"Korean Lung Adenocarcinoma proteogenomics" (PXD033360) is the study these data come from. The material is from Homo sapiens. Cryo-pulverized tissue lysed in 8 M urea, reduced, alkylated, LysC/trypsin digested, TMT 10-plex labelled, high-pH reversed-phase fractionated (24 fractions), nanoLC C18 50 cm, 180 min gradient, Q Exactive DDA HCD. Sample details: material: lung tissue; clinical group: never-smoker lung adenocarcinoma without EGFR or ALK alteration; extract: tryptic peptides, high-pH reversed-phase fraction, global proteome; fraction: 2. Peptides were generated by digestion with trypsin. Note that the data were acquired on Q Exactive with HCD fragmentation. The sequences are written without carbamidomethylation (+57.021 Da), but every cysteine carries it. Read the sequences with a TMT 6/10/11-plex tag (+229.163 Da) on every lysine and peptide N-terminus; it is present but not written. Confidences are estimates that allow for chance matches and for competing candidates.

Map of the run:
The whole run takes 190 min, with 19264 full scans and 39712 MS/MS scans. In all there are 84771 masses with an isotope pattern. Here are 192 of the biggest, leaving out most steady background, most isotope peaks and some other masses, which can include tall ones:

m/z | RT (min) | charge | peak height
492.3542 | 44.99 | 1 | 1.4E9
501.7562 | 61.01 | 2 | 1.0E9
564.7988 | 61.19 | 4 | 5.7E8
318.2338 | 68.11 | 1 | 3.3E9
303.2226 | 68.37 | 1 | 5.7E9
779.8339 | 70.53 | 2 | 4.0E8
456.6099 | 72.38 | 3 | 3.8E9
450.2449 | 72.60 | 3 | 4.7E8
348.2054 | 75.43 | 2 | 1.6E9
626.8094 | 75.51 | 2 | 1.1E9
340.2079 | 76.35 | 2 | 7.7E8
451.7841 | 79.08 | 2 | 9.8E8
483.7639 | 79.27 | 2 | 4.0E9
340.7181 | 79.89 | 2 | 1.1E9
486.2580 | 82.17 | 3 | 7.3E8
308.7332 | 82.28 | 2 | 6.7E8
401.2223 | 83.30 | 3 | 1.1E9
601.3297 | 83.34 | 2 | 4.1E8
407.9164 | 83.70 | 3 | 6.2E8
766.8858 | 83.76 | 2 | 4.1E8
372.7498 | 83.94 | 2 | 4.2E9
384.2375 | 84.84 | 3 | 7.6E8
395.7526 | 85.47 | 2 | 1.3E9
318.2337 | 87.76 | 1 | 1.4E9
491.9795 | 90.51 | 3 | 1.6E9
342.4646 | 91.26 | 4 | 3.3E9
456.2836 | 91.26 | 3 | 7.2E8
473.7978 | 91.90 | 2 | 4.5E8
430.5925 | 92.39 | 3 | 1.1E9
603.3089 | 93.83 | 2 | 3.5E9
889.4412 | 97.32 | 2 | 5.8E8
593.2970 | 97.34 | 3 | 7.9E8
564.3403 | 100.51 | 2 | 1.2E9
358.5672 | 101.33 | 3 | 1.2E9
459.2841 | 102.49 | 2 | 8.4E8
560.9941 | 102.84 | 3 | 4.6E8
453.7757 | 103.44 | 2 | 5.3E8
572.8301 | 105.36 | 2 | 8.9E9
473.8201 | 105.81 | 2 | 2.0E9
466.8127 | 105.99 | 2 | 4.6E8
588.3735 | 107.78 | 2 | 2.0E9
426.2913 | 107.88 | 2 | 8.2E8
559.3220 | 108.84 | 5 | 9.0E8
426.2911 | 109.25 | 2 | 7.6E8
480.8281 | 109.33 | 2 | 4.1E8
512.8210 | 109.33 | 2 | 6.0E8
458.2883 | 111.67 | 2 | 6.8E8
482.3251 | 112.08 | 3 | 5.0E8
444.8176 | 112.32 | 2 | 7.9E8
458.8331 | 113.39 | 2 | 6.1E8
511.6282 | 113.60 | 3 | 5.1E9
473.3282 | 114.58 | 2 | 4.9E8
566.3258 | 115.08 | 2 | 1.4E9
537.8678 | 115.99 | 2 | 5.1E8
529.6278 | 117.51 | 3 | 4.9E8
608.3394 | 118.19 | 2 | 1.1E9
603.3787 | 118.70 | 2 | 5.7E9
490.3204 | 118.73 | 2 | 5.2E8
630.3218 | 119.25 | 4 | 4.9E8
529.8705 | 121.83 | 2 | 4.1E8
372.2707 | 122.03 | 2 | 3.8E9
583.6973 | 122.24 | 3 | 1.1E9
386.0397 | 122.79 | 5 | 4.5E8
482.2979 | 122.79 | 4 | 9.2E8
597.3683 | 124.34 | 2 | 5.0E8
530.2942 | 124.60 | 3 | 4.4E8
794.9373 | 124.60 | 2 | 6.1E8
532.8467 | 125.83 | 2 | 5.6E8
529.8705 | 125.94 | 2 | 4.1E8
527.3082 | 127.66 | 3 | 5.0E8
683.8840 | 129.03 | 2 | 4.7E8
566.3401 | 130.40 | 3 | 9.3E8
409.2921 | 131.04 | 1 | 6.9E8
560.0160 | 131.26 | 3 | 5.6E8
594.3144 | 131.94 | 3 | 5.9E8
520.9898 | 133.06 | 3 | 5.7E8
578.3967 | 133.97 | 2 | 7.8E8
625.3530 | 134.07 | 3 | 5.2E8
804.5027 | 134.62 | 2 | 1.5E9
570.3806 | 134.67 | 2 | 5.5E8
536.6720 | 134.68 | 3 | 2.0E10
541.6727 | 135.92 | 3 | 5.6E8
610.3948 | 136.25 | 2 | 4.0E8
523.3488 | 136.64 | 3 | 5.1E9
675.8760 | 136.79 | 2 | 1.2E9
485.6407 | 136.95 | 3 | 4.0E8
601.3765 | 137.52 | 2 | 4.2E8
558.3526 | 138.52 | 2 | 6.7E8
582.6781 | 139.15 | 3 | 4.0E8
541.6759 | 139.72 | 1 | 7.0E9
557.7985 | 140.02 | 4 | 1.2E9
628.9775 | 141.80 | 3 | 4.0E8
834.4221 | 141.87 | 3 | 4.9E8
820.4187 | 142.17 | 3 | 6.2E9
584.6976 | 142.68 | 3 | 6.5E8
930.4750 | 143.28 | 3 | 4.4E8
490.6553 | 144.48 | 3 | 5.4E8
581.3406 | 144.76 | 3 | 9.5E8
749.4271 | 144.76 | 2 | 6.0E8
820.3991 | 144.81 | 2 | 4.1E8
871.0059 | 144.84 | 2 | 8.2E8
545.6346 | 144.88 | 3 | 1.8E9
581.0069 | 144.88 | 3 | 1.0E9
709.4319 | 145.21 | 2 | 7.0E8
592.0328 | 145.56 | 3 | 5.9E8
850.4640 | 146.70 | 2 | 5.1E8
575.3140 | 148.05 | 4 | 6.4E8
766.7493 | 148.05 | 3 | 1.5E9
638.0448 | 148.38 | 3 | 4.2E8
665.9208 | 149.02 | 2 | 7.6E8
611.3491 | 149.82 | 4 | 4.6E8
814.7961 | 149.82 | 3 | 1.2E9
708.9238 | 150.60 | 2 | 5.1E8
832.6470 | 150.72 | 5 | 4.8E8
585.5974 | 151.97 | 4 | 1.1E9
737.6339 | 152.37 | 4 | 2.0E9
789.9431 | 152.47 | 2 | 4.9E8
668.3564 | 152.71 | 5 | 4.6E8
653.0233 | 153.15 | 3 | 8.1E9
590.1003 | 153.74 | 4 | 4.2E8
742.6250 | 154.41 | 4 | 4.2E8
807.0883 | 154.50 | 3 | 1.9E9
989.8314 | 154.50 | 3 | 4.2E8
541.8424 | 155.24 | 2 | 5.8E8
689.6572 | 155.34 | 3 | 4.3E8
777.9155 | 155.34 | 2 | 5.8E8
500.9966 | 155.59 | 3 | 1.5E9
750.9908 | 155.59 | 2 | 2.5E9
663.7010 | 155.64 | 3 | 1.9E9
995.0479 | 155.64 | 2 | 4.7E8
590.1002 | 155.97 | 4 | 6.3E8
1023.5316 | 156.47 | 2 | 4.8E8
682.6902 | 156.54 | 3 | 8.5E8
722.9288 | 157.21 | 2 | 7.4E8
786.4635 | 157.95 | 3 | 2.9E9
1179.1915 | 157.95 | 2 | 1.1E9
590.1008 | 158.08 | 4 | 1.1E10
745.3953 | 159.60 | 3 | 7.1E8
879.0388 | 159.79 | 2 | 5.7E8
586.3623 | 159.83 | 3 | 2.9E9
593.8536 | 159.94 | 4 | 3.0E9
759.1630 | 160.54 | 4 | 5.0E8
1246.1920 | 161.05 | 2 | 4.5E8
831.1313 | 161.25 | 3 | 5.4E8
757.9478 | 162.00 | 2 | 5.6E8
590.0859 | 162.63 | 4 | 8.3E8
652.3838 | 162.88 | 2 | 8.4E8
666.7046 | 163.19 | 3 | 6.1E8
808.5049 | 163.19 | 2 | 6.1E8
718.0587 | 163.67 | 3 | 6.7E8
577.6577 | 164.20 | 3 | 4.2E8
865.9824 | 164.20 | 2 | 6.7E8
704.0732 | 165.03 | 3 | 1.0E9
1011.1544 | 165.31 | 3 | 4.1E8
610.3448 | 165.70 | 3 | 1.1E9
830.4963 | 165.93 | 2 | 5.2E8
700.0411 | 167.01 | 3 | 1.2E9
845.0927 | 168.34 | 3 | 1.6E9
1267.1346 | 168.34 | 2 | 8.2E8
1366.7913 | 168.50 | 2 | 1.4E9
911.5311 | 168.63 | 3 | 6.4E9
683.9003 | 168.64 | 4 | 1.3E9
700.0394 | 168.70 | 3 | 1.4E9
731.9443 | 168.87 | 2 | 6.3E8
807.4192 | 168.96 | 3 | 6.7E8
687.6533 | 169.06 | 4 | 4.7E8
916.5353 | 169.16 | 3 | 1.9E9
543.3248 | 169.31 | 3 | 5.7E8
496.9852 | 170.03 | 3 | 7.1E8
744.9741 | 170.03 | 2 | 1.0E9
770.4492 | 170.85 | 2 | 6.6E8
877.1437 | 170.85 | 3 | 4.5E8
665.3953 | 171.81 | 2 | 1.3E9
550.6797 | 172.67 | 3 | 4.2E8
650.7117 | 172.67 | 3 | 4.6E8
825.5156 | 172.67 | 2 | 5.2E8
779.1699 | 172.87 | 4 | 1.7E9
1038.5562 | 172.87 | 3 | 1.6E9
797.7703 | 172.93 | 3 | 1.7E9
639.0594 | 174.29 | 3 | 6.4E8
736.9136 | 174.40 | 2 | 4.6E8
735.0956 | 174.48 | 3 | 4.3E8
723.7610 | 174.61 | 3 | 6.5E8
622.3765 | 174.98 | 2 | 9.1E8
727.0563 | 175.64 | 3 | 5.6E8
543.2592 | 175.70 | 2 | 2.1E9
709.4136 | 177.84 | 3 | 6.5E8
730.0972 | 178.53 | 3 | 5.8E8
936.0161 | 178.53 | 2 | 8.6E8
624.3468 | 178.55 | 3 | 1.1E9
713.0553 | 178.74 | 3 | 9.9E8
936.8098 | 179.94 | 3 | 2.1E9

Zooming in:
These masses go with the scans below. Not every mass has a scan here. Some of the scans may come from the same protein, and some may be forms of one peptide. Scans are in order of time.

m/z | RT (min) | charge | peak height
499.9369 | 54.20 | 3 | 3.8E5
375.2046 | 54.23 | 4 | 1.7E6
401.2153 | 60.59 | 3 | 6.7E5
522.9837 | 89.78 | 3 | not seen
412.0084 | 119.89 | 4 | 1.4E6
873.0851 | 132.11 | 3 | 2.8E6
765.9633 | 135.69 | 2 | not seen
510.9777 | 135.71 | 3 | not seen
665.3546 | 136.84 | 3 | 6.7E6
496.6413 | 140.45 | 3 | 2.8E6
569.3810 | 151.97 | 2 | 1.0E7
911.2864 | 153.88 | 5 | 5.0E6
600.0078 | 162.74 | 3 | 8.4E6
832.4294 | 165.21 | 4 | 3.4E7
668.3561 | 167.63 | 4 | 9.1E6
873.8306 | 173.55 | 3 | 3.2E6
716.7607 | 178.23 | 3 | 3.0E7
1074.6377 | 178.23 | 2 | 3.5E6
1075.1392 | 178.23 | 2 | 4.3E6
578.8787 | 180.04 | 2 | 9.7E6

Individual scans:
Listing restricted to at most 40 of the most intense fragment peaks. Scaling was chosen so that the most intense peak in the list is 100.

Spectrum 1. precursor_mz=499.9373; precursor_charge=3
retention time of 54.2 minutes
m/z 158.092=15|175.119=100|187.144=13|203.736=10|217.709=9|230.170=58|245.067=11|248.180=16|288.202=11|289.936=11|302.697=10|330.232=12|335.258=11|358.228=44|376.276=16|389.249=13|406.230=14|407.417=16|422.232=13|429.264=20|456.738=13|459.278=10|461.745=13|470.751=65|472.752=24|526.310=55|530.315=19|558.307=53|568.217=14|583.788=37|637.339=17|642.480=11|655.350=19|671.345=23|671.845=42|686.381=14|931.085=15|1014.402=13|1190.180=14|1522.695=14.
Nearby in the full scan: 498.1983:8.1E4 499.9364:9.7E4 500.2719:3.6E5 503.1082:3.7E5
Assigned peaks: 158.092 = y1-NH3 | 175.119 = y1 | 230.170 = intact tag | 288.202 = y2 | 330.232 = a1 | 358.228 = b1 | 389.249 = y3 | 406.230 = y6(2+) | 422.232 = b5(2+) | 429.264 = b2 | 461.745 = y7-H2O(2+) | 470.751 = y7(2+) | 526.310 = y4 | 530.315 = a3 | 558.307 = b3 | 637.339 = y5-H2O | 655.350 = y5
Assignment: QAEEREHTLR
Estimated probability: 99%
Other possibilities: none
Source protein: TRIO and F-actin-binding protein (TRIOBP, Q9H2D6)

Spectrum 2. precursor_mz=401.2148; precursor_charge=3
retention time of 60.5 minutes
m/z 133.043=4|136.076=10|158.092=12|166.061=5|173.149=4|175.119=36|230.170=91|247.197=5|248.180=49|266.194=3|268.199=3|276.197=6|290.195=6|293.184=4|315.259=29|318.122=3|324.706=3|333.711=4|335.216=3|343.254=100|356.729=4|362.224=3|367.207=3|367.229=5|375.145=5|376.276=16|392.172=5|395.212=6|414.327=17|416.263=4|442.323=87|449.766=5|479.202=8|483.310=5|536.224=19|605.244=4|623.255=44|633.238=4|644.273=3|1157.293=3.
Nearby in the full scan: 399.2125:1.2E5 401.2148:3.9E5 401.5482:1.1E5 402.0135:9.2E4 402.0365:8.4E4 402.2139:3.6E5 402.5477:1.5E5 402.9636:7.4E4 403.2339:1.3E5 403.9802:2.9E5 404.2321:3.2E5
Assigned peaks: 133.043 = immonium C(cam) | 158.092 = y1-NH3 | 175.119 = y1 | 230.170 = intact tag | 290.195 = b3(2+) | 315.259 = a1 | 318.122 = y2-NH3 | 324.706 = b4-H2O(2+) | 333.711 = b4(2+) | 343.254 = b1 | 362.224 = b5(2+) | 375.145 = y3-NH3 | 392.172 = y3 | 395.212 = prec-H2O(3+) | 414.327 = a2 | 442.323 = b2 | 479.202 = y4 | 536.224 = y5 | 605.244 = y6-H2O | 623.255 = y6
Assignment: LVHSGSGCR
Estimated probability: 99%
Other possibilities: none
Source protein: Beta-2-syntrophin (SNTB2, Q13425)

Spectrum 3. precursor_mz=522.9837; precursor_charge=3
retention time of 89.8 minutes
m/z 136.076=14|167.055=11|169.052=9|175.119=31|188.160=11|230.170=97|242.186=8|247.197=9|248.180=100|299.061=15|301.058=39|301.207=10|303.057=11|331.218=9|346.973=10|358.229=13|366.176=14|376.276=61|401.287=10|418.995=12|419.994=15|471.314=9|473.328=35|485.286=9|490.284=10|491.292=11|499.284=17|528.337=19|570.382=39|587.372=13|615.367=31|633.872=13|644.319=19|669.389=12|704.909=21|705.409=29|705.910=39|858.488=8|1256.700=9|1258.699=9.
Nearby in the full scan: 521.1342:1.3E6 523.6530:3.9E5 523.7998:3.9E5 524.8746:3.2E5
Assigned peaks: 230.170 = intact tag | 301.207 = b1 | 358.229 = b2 | 376.276 = y1 | 471.314 = b3 | 473.328 = y2 | 490.284 = b8-H2O(2+) | 499.284 = b8(2+) | 528.337 = b4 | 570.382 = y3 | 587.372 = a5 | 615.367 = b5 | 633.872 = y10(2+)
Assignment: AGLGSPERPPK
Estimated probability: 99%
Other possibilities: none
Source protein: Coiled-coil domain-containing protein 86 (CCDC86, Q9H6F5)

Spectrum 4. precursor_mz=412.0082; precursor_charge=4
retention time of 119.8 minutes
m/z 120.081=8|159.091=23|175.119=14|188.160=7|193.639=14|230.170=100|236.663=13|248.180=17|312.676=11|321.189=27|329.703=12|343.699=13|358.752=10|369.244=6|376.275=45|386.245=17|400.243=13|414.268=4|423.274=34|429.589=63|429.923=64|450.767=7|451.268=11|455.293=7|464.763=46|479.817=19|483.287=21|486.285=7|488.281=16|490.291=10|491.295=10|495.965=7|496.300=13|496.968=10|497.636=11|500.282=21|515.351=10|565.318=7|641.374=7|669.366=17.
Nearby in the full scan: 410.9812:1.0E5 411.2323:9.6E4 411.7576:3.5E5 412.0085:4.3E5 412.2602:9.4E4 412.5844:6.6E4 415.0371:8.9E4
Assigned peaks: 159.091 = immonium W | 193.639 = b1(2+) | 230.170 = intact tag | 343.699 = b3(2+) | 358.752 = y4(2+) | 376.275 = y1 | 400.243 = b4(2+) | 414.268 = y5-H2O(2+) | 423.274 = y5(2+) | 464.763 = b5(2+) | 479.817 = y6(2+) | 483.287 = b2-NH3 | 500.282 = b6(2+) | 515.351 = y2-NH3 | 669.366 = b3-NH3
Assignment: RNWIEALRK via the M+1 peak
Estimated probability: 99%
Other possibilities: none
Source protein: TRIO and F-actin-binding protein (TRIOBP, Q9H2D6)

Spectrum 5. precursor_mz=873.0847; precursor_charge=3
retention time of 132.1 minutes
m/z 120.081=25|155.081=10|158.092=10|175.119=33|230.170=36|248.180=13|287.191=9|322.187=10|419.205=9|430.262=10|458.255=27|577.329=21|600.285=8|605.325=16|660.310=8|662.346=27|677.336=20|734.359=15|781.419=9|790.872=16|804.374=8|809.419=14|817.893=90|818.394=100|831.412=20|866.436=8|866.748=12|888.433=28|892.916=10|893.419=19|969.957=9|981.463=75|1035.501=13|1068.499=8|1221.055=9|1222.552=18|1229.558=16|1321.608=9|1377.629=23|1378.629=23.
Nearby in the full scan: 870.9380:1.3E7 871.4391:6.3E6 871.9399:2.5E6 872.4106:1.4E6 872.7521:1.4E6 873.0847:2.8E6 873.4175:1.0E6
Assigned peaks: 158.092 = y1-NH3 | 175.119 = y1 | 230.170 = intact tag | 866.748 = prec-H2O(3+) | 893.419 = y7 | 1321.608 = y11
Assignment: LSSEM[Oxidation]NTSTVNSAREELMESR via the M+1 peak
Estimated probability: 25%
Other possibilities: M[Oxidation]REAEAAQ[Deamidated]GQAGDETYLDIFR (15%); M[Oxidation]REAEAAQGQ[Deamidated]AGDETYLDIFR (10%); other (50%)
Source protein: Lamin-B1 (LMNB1, P20700), if the peptide is right

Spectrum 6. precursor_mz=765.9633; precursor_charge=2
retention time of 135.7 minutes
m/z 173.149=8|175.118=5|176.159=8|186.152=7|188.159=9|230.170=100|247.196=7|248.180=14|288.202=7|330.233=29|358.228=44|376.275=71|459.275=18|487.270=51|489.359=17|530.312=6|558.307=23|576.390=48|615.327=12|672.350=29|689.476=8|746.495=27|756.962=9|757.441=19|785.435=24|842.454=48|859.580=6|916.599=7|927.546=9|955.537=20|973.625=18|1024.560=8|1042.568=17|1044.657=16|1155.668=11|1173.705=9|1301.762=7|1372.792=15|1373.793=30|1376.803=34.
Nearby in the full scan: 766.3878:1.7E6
Assigned peaks: 230.170 = intact tag | 330.233 = a1 | 358.228 = b1 | 376.275 = y1 | 459.275 = a2 | 487.270 = b2 | 489.359 = y2 | 530.312 = a3 | 558.307 = b3 | 576.390 = y3 | 615.327 = b4 | 672.350 = b5 | 689.476 = y4 | 746.495 = y5 | 756.962 = prec-H2O(2+) | 757.441 = a6 | 785.435 = b6 | 842.454 = b7 | 859.580 = y6 | 916.599 = y7 | 927.546 = a8 | 955.537 = b8 | 973.625 = y8 | 1024.560 = b9-H2O | 1042.568 = b9 | 1044.657 = y9 | 1173.705 = y10
Assignment: QEAGGLGISIK
Estimated probability: 99%
Other possibilities: none
Source protein: Beta-2-syntrophin (SNTB2, Q13425)

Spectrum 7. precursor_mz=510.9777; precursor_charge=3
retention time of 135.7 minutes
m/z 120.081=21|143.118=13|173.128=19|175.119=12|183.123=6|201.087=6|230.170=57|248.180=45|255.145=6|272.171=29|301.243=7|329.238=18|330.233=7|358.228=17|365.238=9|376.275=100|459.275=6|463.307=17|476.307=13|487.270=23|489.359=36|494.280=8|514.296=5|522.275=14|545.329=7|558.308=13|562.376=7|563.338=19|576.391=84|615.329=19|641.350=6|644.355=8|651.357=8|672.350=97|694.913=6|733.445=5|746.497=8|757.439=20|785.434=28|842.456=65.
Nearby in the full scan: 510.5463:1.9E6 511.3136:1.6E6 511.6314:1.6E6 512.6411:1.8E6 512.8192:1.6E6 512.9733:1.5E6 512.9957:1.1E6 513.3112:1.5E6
The same neutral mass as scan 6, in a different charge state and at about the same time. Recurring here: that scan's b4, b5, b6, b7, y1, y2, y3 and y5.
Assigned peaks: 201.087 = internal EA | 230.170 = intact tag | 330.233 = a1 | 358.228 = b1 | 365.238 = y5-NH3(2+) | 376.275 = y1 | 459.275 = a2 | 487.270 = b2 | 489.359 = y2 | 558.308 = b3 | 576.391 = y3 | 615.329 = b4 | 644.355 = a5 | 672.350 = b5 | 746.497 = y5 | 757.439 = a6 | 785.434 = b6 | 842.456 = b7
Assignment: QEAGGLGISIK
Estimated probability: 99%
Other possibilities: none
Source protein: Beta-2-syntrophin (SNTB2, Q13425)

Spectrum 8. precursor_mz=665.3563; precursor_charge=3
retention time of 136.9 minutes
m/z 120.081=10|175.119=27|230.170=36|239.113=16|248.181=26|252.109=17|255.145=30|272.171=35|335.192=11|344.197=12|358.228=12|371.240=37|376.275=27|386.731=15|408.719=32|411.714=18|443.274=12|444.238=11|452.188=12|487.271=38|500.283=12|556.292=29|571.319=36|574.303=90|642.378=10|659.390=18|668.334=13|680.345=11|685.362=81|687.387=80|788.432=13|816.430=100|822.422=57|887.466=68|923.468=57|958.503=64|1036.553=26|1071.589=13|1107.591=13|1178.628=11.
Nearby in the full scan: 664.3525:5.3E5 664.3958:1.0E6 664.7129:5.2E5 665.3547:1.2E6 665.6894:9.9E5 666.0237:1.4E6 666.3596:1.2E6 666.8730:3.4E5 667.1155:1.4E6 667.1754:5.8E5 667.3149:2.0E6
Assigned peaks: 175.119 = y1 | 230.170 = intact tag | 239.113 = internal TH | 252.109 = internal HN | 255.145 = y2-NH3 | 272.171 = y2 | 358.228 = b2 | 371.240 = y3 | 411.714 = y7(2+) | 452.188 = internal HNAE | 487.271 = b3 | 500.283 = y4 | 556.292 = b4-H2O | 571.319 = y5 | 574.303 = b4 | 659.390 = a5 | 668.334 = y6-NH3 | 685.362 = y6 | 687.387 = b5 | 788.432 = a6 | 816.430 = b6 | 822.422 = y7 | 887.466 = b7 | 923.468 = y8 | 958.503 = b8 | 1036.553 = y9 | 1071.589 = b9 | 1107.591 = y10 | 1178.628 = y11
Assignment: GAESLEAALTHNAEVPR
Estimated probability: 99%
Other possibilities: none
Source protein: Arf-GAP with coiled-coil, ANK repeat and PH domain-containing protein 1 (ACAP1, Q15027)

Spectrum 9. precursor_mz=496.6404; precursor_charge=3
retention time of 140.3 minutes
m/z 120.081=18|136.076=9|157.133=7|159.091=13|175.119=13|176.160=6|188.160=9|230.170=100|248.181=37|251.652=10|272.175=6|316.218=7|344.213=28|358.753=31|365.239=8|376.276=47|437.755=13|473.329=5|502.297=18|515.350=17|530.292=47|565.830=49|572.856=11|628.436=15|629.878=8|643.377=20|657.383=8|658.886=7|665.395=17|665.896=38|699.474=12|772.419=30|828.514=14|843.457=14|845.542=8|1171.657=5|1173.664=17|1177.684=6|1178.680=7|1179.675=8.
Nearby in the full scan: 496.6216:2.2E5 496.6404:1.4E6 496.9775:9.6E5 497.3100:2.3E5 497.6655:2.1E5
Assigned peaks: 159.091 = immonium W | 230.170 = intact tag | 316.218 = a1 | 344.213 = b1 | 358.753 = y4(2+) | 376.276 = y1 | 502.297 = a2 | 515.350 = y2-NH3 | 530.292 = b2 | 572.856 = y7(2+) | 628.436 = y3-NH3 | 643.377 = b3 | 699.474 = y4-NH3 | 772.419 = b4 | 828.514 = y5-NH3 | 843.457 = b5 | 845.542 = y5
Assignment: NWIEALRK
Estimated probability: 99%
Other possibilities: none
Source protein: TRIO and F-actin-binding protein (TRIOBP, Q9H2D6)

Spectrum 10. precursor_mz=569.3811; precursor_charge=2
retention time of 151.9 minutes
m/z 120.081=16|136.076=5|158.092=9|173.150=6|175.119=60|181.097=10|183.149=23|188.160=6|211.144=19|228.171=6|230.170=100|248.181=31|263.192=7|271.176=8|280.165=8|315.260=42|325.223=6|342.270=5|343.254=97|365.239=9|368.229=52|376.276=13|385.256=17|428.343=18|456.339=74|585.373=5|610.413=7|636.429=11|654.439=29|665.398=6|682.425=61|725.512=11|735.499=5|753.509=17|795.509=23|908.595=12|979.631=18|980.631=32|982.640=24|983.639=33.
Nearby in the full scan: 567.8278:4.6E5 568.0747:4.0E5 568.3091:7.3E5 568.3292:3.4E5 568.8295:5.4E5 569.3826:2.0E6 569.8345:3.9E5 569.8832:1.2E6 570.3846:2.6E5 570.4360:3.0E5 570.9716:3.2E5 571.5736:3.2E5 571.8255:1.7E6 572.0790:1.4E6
Assigned peaks: 158.092 = y1-NH3 | 175.119 = y1 | 183.149 = internal IP-CO | 211.144 = internal IP | 230.170 = intact tag | 271.176 = y2-NH3 | 315.260 = a1 | 343.254 = b1 | 368.229 = y3-NH3 | 385.256 = y3 | 428.343 = a2 | 456.339 = b2 | 585.373 = y5 | 636.429 = b4-H2O | 654.439 = b4 | 665.398 = y6-NH3 | 682.425 = y6 | 725.512 = a5 | 735.499 = b5-H2O | 753.509 = b5 | 795.509 = y7
Assignment: LIPTVPLR
Estimated probability: 99%
Other possibilities: none
Source protein: RNA N(6)-adenosine-methyltransferase METTL16 (METTL16, Q86W50)

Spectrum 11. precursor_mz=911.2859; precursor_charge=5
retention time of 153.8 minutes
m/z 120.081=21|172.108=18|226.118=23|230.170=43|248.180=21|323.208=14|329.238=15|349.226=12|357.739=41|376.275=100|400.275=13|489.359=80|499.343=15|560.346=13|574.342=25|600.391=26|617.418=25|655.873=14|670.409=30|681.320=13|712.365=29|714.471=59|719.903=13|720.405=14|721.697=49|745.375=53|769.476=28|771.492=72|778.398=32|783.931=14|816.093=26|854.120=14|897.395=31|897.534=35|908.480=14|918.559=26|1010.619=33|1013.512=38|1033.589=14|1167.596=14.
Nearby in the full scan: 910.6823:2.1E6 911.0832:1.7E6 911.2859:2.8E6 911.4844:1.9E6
Assigned peaks: 120.081 = immonium F | 226.118 = internal PQ | 230.170 = intact tag | 329.238 = b1 | 349.226 = y4-NH3(2+) | 357.739 = y4(2+) | 376.275 = y1 | 400.275 = b2 | 489.359 = y2 | 499.343 = b3 | 574.342 = b9(2+) | 600.391 = y3-NH3 | 617.418 = y3 | 655.873 = b10(2+) | 670.409 = b5 | 714.471 = y4 | 719.903 = b11(2+) | 720.405 = b11(2+)+i | 721.697 = b18(3+) | 745.375 = b19(3+) | 769.476 = b6 | 771.492 = y5 | 778.398 = b20(3+) | 783.931 = b12(2+) | 816.093 = b21(3+) | 897.534 = b7 | 918.559 = y6 | 1010.619 = b8 | 1013.512 = b17(2+) | 1033.589 = y7
Assignment: VAVNGVQLHYQQTGEGDHAVLLLP[Oxidation]GMLGSGETDFGPQLK via the M+2 peak
Estimated probability: 70%
Other possibilities: VAVNGVQLHYQQTGEGDHAVLLLPGM[Oxidation]LGSGETDFGPQLK via the M+2 peak (30%)
The site of the modification is ambiguous.
Source protein: Serine hydrolase BPHL (BPHL, Q86WA6)

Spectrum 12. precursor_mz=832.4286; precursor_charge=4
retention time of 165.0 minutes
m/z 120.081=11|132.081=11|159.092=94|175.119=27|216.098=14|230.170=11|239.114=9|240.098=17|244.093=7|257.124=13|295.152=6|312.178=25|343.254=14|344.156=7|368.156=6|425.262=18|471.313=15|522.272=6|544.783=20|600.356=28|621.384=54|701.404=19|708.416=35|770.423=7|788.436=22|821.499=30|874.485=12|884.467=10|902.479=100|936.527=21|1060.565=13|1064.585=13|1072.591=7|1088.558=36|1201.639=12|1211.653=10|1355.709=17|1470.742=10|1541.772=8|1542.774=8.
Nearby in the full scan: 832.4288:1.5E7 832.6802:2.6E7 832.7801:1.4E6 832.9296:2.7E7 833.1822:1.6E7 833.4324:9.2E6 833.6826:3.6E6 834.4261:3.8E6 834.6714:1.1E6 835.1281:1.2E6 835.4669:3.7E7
Assigned peaks: 120.081 = immonium F | 159.092 = immonium W | 175.119 = y1 | 216.098 = internal SQ | 230.170 = intact tag | 244.093 = internal QD | 257.124 = internal QQ | 295.152 = y2-NH3 | 312.178 = y2 | 343.254 = b1 | 344.156 = internal SQQ | 425.262 = y3 | 471.313 = b2 | 600.356 = b3 | 621.384 = y5 | 701.404 = b4 | 708.416 = y6 | 770.423 = b5-H2O | 788.436 = b5 | 821.499 = y7 | 874.485 = a6 | 884.467 = b6-H2O | 902.479 = b6 | 936.527 = y8 | 1060.565 = a7 | 1064.585 = y9 | 1088.558 = b7 | 1201.639 = b8 | 1211.653 = y10 | 1355.709 = y12 | 1470.742 = y13 | 1541.772 = y14 | 1542.774 = y14+i
Assignment: LQETSNWLLSQQQADGSFQDLSPVIHR
Estimated probability: 99%
Other possibilities: none
Source protein: Complement C4-B (C4B, P0C0L5)

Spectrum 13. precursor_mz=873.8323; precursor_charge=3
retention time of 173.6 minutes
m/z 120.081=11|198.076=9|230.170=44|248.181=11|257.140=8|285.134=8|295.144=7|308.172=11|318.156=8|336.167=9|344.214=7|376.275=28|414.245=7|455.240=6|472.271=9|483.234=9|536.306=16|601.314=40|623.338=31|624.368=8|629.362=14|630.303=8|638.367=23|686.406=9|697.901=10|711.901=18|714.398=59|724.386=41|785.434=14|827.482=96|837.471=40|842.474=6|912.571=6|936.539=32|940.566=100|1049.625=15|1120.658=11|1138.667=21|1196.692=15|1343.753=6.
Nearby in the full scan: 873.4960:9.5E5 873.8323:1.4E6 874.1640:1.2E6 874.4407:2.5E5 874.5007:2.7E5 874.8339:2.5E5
Assigned peaks: 120.081 = immonium F | 230.170 = intact tag | 257.140 = internal HF-CO | 285.134 = internal HF | 295.144 = internal FF | 318.156 = internal PTH-H2O | 336.167 = internal PTH | 344.214 = b1 | 376.275 = y1 | 472.271 = b2 | 483.234 = internal PTHF | 536.306 = y2 | 601.314 = b3 | 623.338 = y3 | 629.362 = b9-H2O(2+) | 630.303 = internal PTHFF | 638.367 = b9(2+) | 686.406 = a4 | 711.901 = b10(2+) | 714.398 = b4 | 724.386 = y4 | 785.434 = b11(2+) | 827.482 = b5 | 837.471 = y5 | 912.571 = a6 | 936.539 = y6 | 940.566 = b6 | 1049.625 = y7 | 1120.658 = b8-H2O | 1138.667 = b8 | 1196.692 = y8 | 1343.753 = y9
Assignment: NQEILIPTHFFIVLTSCK via the M+1 peak
Estimated probability: 99%
Other possibilities: none
Source protein: Ectonucleotide pyrophosphatase/phosphodiesterase family member 1 (ENPP1, P22413)

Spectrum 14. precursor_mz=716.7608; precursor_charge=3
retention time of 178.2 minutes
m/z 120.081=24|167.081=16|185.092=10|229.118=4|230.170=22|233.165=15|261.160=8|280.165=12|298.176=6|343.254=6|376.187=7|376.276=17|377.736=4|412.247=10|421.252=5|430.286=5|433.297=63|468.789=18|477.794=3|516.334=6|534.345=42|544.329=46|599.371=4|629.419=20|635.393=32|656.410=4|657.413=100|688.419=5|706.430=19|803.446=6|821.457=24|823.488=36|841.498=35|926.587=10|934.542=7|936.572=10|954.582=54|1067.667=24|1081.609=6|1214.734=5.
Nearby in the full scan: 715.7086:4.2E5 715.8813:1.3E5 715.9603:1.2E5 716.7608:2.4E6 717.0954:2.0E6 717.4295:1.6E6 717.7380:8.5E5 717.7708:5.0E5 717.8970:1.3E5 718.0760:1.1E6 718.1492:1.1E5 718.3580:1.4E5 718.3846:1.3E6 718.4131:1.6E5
Assigned peaks: 120.081 = immonium F | 167.081 = internal PS-H2O | 185.092 = internal PS | 229.118 = internal LD | 230.170 = intact tag | 233.165 = internal IF-CO | 261.160 = internal IF | 280.165 = internal IPS-H2O | 298.176 = internal IPS | 343.254 = b1 | 376.187 = internal FLD | 376.276 = y1 | 430.286 = b2 | 433.297 = y2 | 516.334 = a3 | 534.345 = y3 | 544.329 = b3 | 629.419 = a4 | 635.393 = y4 | 657.413 = b4 | 688.419 = y5-H2O | 706.430 = y5 | 803.446 = y6-H2O | 821.457 = y6 | 823.488 = b6-H2O | 841.498 = b6 | 926.587 = a7 | 934.542 = y7 | 936.572 = b7-H2O | 954.582 = b7 | 1067.667 = b8 | 1081.609 = y8 | 1214.734 = b9
Assignment: ISNIPSLIFLDATTGK
Estimated probability: 99%
Other possibilities: none
Source protein: Nucleoredoxin (NXN, Q6DKJ4)

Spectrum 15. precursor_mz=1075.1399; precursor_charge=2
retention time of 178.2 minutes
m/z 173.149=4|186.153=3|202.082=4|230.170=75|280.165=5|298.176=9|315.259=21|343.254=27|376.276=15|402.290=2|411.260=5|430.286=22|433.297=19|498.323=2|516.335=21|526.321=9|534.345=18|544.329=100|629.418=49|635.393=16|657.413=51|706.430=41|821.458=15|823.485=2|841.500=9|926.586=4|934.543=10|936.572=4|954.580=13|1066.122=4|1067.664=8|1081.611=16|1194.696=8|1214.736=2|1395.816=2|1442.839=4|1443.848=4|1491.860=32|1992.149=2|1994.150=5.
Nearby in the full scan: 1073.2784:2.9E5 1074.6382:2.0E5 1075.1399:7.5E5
Assigned peaks: 202.082 = internal SN | 230.170 = intact tag | 280.165 = internal IPS-H2O | 298.176 = internal IPS | 315.259 = a1 | 343.254 = b1 | 376.276 = y1 | 402.290 = a2 | 411.260 = internal IPSL | 430.286 = b2 | 433.297 = y2 | 516.335 = a3 | 526.321 = b3-H2O | 534.345 = y3 | 544.329 = b3 | 629.418 = a4 | 635.393 = y4 | 657.413 = b4 | 706.430 = y5 | 821.458 = y6 | 823.485 = b6-H2O | 841.500 = b6 | 926.586 = a7 | 934.543 = y7 | 936.572 = b7-H2O | 954.580 = b7 | 1066.122 = prec-NH3(2+) | 1067.664 = b8 | 1081.611 = y8 | 1194.696 = y9 | 1214.736 = b9 | 1442.839 = b11 | 1443.848 = b11+i | 1491.860 = y12
Assignment: ISNIPSLIFLDATTGK via the M+1 peak
Estimated probability: 99%
Other possibilities: none
Source protein: Nucleoredoxin (NXN, Q6DKJ4)

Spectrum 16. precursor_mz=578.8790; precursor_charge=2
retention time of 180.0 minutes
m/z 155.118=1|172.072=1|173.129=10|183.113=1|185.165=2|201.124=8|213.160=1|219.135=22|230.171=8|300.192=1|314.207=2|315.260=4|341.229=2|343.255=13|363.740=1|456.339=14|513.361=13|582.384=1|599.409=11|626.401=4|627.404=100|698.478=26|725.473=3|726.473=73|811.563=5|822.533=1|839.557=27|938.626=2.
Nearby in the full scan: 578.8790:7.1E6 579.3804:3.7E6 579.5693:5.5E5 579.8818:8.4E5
Assigned peaks: 172.072 = internal GN | 185.165 = internal VL-CO | 201.124 = y2-H2O | 213.160 = internal VL | 219.135 = y2 | 230.171 = intact tag | 300.192 = y3-H2O | 314.207 = internal LVT | 315.260 = a1 | 343.255 = b1 | 456.339 = b2 | 513.361 = b3 | 599.409 = a4 | 627.404 = b4 | 698.478 = a5 | 726.473 = b5 | 811.563 = a6 | 822.533 = b6-NH3 | 839.557 = b6 | 938.626 = b7
Assignment: LLGNVLVTV
Estimated probability: 99%
Other possibilities: none
Source protein: Hemoglobin subunit gamma-1 (HBG1, P69891) (or a close relative)

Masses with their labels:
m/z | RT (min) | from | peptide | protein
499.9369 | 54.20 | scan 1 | QAEEREHTLR | TRIOBP
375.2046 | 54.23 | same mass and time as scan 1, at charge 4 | QAEEREHTLR | TRIOBP
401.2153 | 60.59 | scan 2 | LVHSGSGCR | SNTB2
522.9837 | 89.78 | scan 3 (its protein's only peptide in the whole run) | AGLGSPERPPK | CCDC86 (rests on one peptide)
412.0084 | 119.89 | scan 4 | RNWIEALRK via the M+1 peak | TRIOBP
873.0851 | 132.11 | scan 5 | LSSEM[Oxidation]NTSTVNSAREELMESR via the M+1 peak (only a guess) | LMNB1, if the peptide is right
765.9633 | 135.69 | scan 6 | QEAGGLGISIK | SNTB2
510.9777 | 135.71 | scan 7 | QEAGGLGISIK | SNTB2
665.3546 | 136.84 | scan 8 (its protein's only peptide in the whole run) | GAESLEAALTHNAEVPR | ACAP1 (rests on one peptide)
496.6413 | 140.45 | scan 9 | NWIEALRK | TRIOBP
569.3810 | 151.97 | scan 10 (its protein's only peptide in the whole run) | LIPTVPLR | METTL16 (rests on one peptide)
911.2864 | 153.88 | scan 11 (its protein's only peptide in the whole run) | VAVNGVQLHYQQTGEGDHAVLLLP[Oxidation]GMLGSGETDFGPQLK via the M+2 peak (site uncertain) | BPHL (rests on one peptide)
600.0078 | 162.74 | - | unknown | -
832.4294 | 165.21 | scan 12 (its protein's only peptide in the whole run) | LQETSNWLLSQQQADGSFQDLSPVIHR | C4B (rests on one peptide)
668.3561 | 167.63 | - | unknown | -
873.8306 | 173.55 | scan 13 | NQEILIPTHFFIVLTSCK via the M+1 peak | ENPP1
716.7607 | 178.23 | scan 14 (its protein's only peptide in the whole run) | ISNIPSLIFLDATTGK | NXN (rests on one peptide)
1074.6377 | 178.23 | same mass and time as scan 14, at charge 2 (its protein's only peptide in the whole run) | ISNIPSLIFLDATTGK | NXN (rests on one peptide)
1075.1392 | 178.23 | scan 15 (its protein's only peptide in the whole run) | ISNIPSLIFLDATTGK via the M+1 peak | NXN (rests on one peptide)
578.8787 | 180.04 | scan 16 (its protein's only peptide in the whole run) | LLGNVLVTV | HBG1 (or a close relative) (rests on one peptide)

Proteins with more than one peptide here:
- Scans 1, 4 and 9: 3 peptides of TRIO and F-actin-binding protein (TRIOBP, Q9H2D6). These scans cover residues 1876-1884 and 2222-2231 of its 2365 residues.
- Scans 2, 6 and 7: 2 peptides of Beta-2-syntrophin (SNTB2, Q13425). These scans cover residues 121-131 and 384-392 of its 540 residues.